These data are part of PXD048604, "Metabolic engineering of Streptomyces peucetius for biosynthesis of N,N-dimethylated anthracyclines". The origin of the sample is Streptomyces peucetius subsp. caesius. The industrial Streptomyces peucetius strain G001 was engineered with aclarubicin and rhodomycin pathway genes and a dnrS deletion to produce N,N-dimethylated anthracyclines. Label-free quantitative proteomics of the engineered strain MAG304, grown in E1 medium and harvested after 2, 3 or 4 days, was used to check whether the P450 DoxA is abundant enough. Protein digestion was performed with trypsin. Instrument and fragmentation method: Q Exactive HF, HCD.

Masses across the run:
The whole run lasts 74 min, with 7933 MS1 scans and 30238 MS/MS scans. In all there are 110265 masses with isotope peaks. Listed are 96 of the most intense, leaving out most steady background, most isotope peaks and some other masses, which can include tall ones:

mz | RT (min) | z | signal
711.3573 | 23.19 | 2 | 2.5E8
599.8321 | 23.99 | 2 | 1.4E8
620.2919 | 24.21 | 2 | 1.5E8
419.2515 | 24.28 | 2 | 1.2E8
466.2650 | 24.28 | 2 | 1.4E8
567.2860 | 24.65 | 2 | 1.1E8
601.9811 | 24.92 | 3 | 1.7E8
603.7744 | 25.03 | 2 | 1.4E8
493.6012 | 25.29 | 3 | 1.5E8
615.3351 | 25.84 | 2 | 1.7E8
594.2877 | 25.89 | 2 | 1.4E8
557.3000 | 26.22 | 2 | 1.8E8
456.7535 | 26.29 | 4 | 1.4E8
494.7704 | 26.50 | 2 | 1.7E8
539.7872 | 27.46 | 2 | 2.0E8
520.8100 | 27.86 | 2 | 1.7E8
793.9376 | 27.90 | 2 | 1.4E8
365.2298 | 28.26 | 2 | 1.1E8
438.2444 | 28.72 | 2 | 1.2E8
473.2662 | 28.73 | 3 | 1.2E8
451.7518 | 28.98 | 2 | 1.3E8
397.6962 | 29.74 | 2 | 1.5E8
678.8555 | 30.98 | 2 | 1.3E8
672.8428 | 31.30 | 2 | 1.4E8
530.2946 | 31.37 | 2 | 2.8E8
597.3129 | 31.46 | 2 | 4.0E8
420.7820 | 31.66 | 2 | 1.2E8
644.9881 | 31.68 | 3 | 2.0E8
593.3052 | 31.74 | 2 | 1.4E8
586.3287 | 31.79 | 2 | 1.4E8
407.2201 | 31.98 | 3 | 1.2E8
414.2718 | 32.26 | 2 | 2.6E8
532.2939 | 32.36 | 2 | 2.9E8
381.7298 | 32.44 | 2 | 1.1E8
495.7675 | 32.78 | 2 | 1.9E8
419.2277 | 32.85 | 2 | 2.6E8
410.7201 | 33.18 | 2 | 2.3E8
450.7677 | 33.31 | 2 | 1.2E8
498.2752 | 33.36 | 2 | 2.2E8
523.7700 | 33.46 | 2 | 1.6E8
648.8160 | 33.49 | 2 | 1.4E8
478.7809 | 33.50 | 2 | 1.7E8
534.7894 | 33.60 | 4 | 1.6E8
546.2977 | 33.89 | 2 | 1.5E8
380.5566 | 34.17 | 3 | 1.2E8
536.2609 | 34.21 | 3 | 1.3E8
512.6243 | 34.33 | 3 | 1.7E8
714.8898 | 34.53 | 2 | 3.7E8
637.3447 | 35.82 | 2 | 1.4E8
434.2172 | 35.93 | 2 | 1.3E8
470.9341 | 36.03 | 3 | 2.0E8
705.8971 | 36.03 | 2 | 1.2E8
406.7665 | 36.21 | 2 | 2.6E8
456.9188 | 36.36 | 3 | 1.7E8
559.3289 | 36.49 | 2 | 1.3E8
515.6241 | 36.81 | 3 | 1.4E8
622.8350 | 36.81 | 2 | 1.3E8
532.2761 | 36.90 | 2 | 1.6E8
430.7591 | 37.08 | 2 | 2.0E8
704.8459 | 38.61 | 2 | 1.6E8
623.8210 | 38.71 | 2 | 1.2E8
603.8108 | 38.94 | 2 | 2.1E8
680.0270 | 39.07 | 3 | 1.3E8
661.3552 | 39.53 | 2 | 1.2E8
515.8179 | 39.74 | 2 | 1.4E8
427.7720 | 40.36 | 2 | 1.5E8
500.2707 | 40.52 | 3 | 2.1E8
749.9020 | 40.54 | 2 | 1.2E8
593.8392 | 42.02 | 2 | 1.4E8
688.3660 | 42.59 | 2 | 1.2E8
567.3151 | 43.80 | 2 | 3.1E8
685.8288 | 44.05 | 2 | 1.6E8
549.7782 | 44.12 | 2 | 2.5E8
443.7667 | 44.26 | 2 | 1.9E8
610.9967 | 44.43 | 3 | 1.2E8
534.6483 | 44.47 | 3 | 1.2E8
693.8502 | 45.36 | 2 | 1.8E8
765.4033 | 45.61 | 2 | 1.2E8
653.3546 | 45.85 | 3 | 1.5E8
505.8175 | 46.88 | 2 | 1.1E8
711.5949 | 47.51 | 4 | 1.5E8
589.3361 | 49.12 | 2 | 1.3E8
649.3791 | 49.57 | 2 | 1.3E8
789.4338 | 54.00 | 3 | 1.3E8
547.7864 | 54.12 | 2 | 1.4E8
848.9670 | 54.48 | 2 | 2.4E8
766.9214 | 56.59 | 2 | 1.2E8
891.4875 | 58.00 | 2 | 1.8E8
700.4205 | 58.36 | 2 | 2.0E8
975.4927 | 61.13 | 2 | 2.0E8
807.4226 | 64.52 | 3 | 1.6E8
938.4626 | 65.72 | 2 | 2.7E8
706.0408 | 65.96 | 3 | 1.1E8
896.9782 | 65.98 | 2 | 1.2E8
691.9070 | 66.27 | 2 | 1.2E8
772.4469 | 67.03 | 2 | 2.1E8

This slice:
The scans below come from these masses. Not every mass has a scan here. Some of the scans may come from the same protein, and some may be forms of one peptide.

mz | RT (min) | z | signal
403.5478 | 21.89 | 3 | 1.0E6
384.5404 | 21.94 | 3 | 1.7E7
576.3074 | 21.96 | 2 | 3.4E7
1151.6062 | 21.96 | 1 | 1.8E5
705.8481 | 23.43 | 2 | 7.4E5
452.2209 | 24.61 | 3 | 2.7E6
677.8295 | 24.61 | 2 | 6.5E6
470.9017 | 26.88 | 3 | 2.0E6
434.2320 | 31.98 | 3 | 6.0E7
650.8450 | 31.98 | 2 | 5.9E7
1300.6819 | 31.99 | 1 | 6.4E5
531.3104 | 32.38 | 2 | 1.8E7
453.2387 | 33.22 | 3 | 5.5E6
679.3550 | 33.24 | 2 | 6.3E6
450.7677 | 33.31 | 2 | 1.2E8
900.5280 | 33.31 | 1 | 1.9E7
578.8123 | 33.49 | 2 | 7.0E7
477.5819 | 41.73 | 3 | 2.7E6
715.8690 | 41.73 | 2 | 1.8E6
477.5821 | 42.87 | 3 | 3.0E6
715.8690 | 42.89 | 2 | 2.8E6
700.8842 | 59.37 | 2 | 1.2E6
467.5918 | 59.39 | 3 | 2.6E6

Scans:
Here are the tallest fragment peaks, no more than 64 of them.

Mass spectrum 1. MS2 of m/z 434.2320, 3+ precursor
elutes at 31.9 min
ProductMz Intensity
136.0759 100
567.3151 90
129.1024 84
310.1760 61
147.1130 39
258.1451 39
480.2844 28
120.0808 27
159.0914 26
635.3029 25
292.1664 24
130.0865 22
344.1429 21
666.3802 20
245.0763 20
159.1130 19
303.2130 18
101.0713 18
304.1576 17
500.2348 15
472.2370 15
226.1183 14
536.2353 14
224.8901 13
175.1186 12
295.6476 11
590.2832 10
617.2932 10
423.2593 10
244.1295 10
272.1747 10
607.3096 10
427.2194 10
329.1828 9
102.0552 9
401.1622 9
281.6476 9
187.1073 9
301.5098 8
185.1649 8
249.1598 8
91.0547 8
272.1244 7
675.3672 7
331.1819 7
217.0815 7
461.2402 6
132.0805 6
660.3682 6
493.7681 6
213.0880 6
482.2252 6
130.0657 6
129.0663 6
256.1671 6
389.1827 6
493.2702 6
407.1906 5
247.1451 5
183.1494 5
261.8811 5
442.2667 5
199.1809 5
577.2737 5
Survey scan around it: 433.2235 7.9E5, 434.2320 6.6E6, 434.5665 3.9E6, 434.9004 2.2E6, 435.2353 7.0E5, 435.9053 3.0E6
Candidate sequences:
  YKDEVVSGLYK	0.99
Labelled peaks: 136.0759 imm Y; 567.3151 y5; 129.1024 y1-18; 310.1760 y2; 147.1130 y1; 258.1451 int(SGL); 480.2844 y4; 635.3029 b5; 292.1664 b2; 130.0865 y1-17; 344.1429 int(DEV); 666.3802 y6; 245.0763 int(DE); 159.1130 int(VS-28); 472.2370 int(KDEV); 536.2353 b4; 617.2932 b5-18; 423.2593 y3; 244.1295 int(KD); 607.3096 a5; 102.0552 imm E; 187.1073 int(VS); 217.0815 int(DE-28); 389.1827 b3-18; 407.1906 b3

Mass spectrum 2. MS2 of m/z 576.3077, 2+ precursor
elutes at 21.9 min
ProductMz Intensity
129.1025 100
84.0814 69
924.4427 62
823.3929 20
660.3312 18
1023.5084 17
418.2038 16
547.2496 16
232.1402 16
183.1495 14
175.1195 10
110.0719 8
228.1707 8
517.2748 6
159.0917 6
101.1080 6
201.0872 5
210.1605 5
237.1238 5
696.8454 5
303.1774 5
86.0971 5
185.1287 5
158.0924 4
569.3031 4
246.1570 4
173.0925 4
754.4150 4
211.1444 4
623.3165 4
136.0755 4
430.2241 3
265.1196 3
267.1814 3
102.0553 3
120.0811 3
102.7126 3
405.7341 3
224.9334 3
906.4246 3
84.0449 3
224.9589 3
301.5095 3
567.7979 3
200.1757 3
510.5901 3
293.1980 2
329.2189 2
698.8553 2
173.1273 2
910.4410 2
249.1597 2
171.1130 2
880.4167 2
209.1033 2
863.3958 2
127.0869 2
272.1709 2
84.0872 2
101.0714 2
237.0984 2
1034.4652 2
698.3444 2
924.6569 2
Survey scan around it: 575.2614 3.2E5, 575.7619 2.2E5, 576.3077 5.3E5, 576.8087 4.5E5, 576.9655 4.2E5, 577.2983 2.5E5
Candidate sequences:
  KVTYIEGEGR	0.99
Labelled peaks: 84.0814 imm K-17; 924.4427 y8; 823.3929 y7; 660.3312 y6; 1023.5084 y9; 418.2038 y4; 547.2496 y5; 232.1402 y2; 175.1195 y1; 228.1707 b2; 101.1080 a1; 210.1605 b2-18; 86.0971 imm L/I; 158.0924 y1-17; 211.1444 b2-17; 136.0755 imm Y; 265.1196 y5-18^2; 102.0553 imm E; 906.4246 y8-18; 84.0449 imm E-18; 567.7979 p-17^2; 200.1757 a2; 329.2189 b3

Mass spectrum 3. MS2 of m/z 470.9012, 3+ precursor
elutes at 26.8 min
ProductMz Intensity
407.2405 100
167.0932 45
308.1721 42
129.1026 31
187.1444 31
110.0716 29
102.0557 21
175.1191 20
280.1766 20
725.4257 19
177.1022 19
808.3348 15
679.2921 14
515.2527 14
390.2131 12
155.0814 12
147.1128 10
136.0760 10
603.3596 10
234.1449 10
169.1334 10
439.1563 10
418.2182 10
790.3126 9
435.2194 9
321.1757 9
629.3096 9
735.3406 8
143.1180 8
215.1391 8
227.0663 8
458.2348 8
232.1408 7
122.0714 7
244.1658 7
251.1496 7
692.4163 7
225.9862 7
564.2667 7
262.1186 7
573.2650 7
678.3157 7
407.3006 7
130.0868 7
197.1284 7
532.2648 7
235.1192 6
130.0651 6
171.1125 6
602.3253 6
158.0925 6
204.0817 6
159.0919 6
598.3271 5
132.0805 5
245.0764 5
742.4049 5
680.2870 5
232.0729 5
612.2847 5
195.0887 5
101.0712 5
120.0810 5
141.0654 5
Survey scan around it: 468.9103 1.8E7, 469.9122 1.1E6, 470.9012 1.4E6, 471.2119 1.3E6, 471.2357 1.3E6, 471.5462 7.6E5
Candidate sequences:
  (+57.02)-HLVPVEDENSSK	0.70
  H(+57.02)LVPVEDENSSK	0.20
Labelled peaks for the first candidate: 407.2405 b3; 167.0932 a1; 308.1721 b2; 129.1026 y1-18; 110.0716 imm H; 102.0557 imm E; 280.1766 a2; 808.3348 y7; 679.2921 y6; 147.1128 y1; 603.3596 b5; 234.1449 y2; 169.1334 int(VP-28); 790.3126 y7-18; 435.2194 y4; 321.1757 y3; 227.0663 int(ED-18); 564.2667 y5; 130.0868 y1-17; 197.1284 int(VP); 245.0764 int(ED); 195.0887 b1

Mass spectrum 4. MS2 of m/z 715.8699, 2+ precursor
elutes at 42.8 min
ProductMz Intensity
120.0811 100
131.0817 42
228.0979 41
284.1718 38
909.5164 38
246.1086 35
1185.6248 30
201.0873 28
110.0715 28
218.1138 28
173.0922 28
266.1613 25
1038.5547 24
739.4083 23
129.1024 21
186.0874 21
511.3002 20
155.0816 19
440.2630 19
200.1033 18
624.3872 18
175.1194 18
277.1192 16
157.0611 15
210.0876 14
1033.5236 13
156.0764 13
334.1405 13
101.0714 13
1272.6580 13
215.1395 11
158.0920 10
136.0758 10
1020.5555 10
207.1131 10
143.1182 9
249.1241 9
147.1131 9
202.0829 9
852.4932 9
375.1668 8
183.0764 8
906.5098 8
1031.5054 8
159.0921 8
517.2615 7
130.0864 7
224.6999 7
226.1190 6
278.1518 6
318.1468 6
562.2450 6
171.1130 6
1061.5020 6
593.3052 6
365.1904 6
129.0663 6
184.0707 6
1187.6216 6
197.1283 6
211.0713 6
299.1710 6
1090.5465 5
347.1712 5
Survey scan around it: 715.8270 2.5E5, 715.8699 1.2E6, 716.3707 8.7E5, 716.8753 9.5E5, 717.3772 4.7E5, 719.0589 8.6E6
Candidate sequences:
  (+57.02)-TSFEGIDIAGVHK	0.85
Labelled peaks: 120.0811 imm F; 131.0817 a1; 228.0979 b2-18; 284.1718 y2; 909.5164 y9; 246.1086 b2; 1185.6248 y11; 110.0715 imm H; 218.1138 a2; 266.1613 y2-18; 1038.5547 y10; 739.4083 y7; 129.1024 y1-18; 511.3002 y5; 440.2630 y4; 624.3872 y6; 277.1192 int(FE); 334.1405 int(FEG); 101.0714 int(AG-28); 1272.6580 y12; 1020.5555 y10-18; 143.1182 int(GI-28); 249.1241 int(FE-28); 147.1131 y1; 852.4932 y8; 375.1668 b3-18; 130.0864 y1-17; 171.1130 int(GI); 365.1904 int(AGVH); 129.0663 int(AG)

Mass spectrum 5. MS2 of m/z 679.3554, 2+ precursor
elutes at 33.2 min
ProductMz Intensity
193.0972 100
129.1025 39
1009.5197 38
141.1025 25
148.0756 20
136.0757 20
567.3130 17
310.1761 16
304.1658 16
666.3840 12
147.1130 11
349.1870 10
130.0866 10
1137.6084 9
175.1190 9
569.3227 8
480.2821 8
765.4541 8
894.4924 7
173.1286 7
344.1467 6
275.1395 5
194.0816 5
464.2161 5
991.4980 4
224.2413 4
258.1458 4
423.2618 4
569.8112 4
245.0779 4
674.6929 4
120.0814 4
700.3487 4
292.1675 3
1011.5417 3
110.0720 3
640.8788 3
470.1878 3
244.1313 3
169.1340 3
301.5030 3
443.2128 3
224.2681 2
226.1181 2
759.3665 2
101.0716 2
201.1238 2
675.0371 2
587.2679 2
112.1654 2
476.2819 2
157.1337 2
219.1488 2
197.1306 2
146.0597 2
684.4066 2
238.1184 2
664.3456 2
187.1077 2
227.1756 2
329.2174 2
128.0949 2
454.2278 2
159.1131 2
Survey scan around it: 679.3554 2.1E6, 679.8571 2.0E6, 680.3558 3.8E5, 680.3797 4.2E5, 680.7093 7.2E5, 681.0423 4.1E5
Compared with scan 1, the neutral mass is about 57.02 Da heavier. Recurring here: that scan's y1, y2, y3, y4, y5 and y6. Shifted by that mass: scan 1's b2 to 349.1870, b3 to 464.2161.
Candidate sequences:
  (+57.02)-YKDEVVSGLYK	0.85
Labelled peaks: 193.0972 a1; 129.1025 y1-18; 1009.5197 y9; 136.0757 imm Y; 567.3130 y5; 310.1761 y2; 666.3840 y6; 147.1130 y1; 349.1870 b2; 130.0866 y1-17; 1137.6084 y10; 480.2821 y4; 765.4541 y7; 894.4924 y8; 344.1467 int(DEV); 464.2161 b3; 258.1458 int(SGL); 423.2618 y3; 245.0779 int(DE); 292.1675 y2-18; 244.1313 int(KD); 443.2128 int(DEVV); 187.1077 int(VS); 159.1131 int(VS-28)

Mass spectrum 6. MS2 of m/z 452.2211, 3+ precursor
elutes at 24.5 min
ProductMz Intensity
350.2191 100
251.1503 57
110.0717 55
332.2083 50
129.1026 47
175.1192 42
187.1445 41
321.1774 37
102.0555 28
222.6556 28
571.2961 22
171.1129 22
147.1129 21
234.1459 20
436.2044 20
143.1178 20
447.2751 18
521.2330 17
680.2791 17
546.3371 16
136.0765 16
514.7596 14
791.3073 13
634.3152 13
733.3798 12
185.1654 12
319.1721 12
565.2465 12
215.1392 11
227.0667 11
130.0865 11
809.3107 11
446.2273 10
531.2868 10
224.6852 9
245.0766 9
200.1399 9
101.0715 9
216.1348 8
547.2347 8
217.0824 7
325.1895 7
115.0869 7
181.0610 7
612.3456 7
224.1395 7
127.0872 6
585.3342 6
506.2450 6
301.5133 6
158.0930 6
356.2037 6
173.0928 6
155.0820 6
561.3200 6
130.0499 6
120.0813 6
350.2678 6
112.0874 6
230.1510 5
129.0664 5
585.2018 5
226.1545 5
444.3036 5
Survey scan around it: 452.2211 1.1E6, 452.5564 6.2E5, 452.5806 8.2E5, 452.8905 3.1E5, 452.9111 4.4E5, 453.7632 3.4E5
Candidate sequences:
  HLVPVEDEN(+0.98)SSK	0.99
Labelled peaks: 350.2191 b3; 251.1503 b2; 110.0717 imm H; 332.2083 b3-18; 129.1026 y1-18; 321.1774 y3; 102.0555 imm E; 147.1129 y1; 234.1459 y2; 436.2044 y4; 447.2751 b4; 680.2791 y6; 546.3371 b5; 791.3073 y7-18; 565.2465 y5; 227.0667 int(ED-18); 130.0865 y1-17; 809.3107 y7; 245.0766 int(ED); 216.1348 y2-18; 547.2347 y5-18; 217.0824 int(ED-28); 224.1395 b4^2

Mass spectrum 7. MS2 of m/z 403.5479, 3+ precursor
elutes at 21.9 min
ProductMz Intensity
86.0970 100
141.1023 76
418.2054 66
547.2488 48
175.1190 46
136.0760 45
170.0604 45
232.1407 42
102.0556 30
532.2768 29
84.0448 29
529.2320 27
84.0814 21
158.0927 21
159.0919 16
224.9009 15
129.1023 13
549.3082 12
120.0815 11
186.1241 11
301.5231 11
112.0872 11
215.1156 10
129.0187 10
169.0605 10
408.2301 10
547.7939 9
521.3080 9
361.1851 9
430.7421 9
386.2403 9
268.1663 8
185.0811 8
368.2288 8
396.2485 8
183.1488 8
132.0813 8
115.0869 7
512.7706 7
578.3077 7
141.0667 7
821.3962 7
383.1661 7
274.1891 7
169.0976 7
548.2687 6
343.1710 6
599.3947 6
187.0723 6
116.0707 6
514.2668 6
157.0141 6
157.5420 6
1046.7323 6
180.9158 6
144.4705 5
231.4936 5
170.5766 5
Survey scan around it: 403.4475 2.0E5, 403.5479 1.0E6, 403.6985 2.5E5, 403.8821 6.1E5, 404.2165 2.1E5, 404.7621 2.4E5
Against scan 2, this peptide measures about 57.02 Da heavier. Recurring here: scan 2's y1, y2, y4 and y5. Moved by the same mass: scan 2's b3 to 386.2403.
Candidate sequences:
  (+57.02)-KVTYIEGEGR	0.80
  K(+57.02)VTYIEGEGR	0.05
Labelled peaks for the first candidate: 86.0970 imm L/I; 418.2054 y4; 547.2488 y5; 175.1190 y1; 136.0760 imm Y; 232.1407 y2; 102.0556 imm E; 532.2768 b4-17; 84.0448 imm E-18; 529.2320 y5-18; 84.0814 imm K-17; 158.0927 y1-17; 549.3082 b4; 186.1241 b1; 112.0872 imm R-17; 215.1156 y2-17; 169.0605 int(EG-18); 521.3080 a4; 361.1851 y3; 386.2403 b3; 268.1663 b2-17; 368.2288 b3-18; 343.1710 y3-18; 187.0723 int(EG)

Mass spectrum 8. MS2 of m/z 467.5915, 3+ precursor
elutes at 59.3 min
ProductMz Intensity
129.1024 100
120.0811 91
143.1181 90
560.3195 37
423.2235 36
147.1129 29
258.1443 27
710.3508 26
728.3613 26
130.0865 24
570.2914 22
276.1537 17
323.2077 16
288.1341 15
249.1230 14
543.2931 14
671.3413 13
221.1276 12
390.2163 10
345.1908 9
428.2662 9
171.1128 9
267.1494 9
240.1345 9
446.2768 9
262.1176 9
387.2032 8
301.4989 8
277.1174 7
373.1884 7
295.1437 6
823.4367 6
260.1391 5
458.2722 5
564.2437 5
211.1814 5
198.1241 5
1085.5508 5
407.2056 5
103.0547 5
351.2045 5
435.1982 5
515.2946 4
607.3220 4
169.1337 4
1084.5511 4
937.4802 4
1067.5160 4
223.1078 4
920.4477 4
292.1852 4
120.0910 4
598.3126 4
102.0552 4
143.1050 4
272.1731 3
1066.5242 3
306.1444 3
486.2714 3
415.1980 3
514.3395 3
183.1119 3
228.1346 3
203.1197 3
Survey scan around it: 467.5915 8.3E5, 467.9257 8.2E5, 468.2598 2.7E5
Candidate sequences:
  GIKFNLGTFFEK	0.99
Labelled peaks: 129.1024 y1-18; 120.0811 imm F; 143.1181 a2; 560.3195 b5; 423.2235 y3; 147.1129 y1; 258.1443 y2-18; 710.3508 y6-18; 728.3613 y6; 130.0865 y1-17; 570.2914 y4; 276.1537 y2; 288.1341 int(GTF-18); 249.1230 int(TF); 543.2931 b5-17; 671.3413 y5; 221.1276 int(TF-28); 390.2163 int(KFN); 428.2662 b4-18; 171.1128 b2; 267.1494 int(FF-28); 446.2768 b4; 262.1176 int(FN); 277.1174 int(FE); 295.1437 int(FF); 823.4367 y7-18; 1085.5508 y9-18 iso1; 607.3220 y10-17^2; 1084.5511 y9-18; 937.4802 y8-18; 102.0552 imm E; 306.1444 int(GTF); 228.1346 int(NL)

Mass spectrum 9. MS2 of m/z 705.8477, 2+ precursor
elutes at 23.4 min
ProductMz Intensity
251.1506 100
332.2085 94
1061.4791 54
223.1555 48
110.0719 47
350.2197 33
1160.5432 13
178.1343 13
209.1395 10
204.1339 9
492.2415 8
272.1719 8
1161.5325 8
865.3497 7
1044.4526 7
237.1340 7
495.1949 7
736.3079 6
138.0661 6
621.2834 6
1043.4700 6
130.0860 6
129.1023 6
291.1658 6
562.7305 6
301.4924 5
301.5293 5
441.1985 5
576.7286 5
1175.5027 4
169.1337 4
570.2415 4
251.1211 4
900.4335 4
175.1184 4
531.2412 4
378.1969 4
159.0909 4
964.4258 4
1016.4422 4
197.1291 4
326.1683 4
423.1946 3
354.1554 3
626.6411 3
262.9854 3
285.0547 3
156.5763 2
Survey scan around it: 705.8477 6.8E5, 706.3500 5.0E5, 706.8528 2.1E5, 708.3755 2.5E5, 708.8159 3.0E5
Candidate sequences: unidentified

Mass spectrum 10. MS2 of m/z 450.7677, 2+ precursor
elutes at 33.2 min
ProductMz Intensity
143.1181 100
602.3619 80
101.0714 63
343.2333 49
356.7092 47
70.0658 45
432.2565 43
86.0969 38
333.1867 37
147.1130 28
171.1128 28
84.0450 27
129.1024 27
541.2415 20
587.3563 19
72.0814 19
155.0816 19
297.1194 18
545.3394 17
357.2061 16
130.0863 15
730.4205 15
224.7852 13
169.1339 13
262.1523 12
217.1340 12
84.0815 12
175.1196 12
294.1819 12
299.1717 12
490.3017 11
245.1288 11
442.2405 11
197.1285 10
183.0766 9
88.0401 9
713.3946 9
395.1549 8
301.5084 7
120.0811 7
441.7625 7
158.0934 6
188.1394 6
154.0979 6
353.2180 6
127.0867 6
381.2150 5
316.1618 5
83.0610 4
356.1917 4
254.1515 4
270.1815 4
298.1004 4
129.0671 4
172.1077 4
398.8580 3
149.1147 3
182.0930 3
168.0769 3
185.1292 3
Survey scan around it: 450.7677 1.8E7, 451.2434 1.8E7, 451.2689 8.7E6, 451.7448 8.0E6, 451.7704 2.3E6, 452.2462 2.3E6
Candidate sequences:
  GLQGLVASR	0.99
Labelled peaks: 143.1181 a2; 602.3619 y6; 101.0714 imm Q; 356.7092 y7-18^2; 432.2565 y4; 86.0969 imm L/I; 333.1867 y3; 171.1128 b2; 84.0450 imm Q-17; 72.0814 imm V; 545.3394 y5; 730.4205 y7; 262.1523 y2; 175.1196 y1; 299.1717 b3; 713.3946 y7-17; 441.7625 p-18^2; 158.0934 y1-17; 316.1618 y3-17; 356.1917 b4; 270.1815 int(GLV)

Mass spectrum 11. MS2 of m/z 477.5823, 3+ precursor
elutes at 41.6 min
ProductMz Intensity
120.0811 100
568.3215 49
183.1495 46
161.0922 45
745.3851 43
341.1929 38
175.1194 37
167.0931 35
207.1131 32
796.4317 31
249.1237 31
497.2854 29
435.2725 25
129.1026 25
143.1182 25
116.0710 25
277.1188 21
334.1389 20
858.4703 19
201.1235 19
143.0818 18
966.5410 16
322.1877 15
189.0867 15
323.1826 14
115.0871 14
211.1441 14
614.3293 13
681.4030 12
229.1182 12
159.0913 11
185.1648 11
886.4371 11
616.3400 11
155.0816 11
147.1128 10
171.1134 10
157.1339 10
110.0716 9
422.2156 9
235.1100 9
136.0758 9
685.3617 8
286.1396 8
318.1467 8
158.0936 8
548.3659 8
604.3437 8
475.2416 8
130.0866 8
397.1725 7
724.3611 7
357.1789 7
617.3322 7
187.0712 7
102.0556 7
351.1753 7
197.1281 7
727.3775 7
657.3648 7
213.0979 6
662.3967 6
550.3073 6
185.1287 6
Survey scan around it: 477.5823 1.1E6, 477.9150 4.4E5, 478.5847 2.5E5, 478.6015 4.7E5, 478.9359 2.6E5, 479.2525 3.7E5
Candidate sequences:
  TSFEGIDIAGVH(+57.02)K	0.90
Labelled peaks: 120.0811 imm F; 568.3215 y5; 161.0922 a2; 341.1929 y2; 796.4317 y7; 497.2854 y4; 129.1026 y1-18; 334.1389 int(FEG); 966.5410 y9; 189.0867 b2; 323.1826 y2-18; 681.4030 y6; 147.1128 y1; 110.0716 imm H; 422.2156 int(AGVH(+57.02)); 286.1396 int(GID); 318.1467 b3-18; 130.0866 y1-17; 357.1789 int(DIAG); 102.0556 imm E; 351.1753 int(GVH(+57.02))

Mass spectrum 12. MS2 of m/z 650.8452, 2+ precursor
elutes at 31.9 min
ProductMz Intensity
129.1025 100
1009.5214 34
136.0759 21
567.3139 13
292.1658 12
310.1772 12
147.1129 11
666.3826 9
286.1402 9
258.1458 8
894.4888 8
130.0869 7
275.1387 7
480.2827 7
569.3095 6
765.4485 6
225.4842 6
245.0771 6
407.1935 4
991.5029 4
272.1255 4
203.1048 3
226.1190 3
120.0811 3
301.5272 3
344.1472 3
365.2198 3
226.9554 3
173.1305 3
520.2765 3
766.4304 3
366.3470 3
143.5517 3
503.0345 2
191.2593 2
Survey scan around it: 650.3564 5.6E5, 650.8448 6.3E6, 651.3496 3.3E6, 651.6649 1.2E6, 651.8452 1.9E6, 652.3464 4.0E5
Same neutral mass as scan 1, in a different charge state and at about the same time. Shared peaks include that scan's b2, b3, y1, y2, y4, y5 and y6.
Candidate sequences:
  YKDEVVSGLYK	0.99
Labelled peaks: 129.1025 y1-18; 1009.5214 y9; 136.0759 imm Y; 567.3139 y5; 292.1658 b2; 310.1772 y2; 147.1129 y1; 666.3826 y6; 258.1458 int(SGL); 894.4888 y8; 130.0869 y1-17; 275.1387 b2-17; 480.2827 y4; 569.3095 y10^2; 765.4485 y7; 245.0771 int(DE); 407.1935 b3; 991.5029 b9; 344.1472 int(DEV)

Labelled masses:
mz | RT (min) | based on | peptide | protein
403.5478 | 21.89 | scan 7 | (+57.02)-KVTYIEGEGR (site uncertain) | lpdA
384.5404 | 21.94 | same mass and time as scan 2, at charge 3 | KVTYIEGEGR | lpdA
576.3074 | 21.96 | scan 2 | KVTYIEGEGR | lpdA
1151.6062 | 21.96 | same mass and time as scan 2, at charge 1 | KVTYIEGEGR | lpdA
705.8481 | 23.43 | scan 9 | unknown | -
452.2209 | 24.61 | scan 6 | HLVPVEDEN(+0.98)SSK | lpdA
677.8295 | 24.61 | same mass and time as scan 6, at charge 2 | HLVPVEDEN(+0.98)SSK | lpdA
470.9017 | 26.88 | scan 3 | (+57.02)-HLVPVEDENSSK (site uncertain) | lpdA
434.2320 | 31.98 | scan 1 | YKDEVVSGLYK | lpdA
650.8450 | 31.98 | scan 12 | YKDEVVSGLYK | lpdA
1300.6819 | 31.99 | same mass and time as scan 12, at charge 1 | YKDEVVSGLYK | lpdA
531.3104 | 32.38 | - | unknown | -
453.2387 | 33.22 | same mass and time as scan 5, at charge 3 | (+57.02)-YKDEVVSGLYK | lpdA
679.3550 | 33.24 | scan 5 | (+57.02)-YKDEVVSGLYK | lpdA
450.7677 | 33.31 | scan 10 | GLQGLVASR | lpdA
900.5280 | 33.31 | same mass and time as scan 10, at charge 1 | GLQGLVASR | lpdA
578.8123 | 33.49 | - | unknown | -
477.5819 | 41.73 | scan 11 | TSFEGIDIAGVH(+57.02)K | lpdA
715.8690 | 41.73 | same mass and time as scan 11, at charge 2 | TSFEGIDIAGVH(+57.02)K | lpdA
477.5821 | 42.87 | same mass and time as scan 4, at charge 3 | (+57.02)-TSFEGIDIAGVHK | lpdA
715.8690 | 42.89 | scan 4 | (+57.02)-TSFEGIDIAGVHK | lpdA
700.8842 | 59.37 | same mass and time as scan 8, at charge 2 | GIKFNLGTFFEK | lpdA
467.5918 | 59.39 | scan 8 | GIKFNLGTFFEK | lpdA

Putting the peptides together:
- Scans 1, 2, 3, 4, 5, 6, 7, 8, 10, 11 and 12: 6 peptides of Dihydrolipoyl dehydrogenase (lpdA, A0ABY6I409). These scans cover residues 77-119, 206-217 and 227-238 of its 462 residues.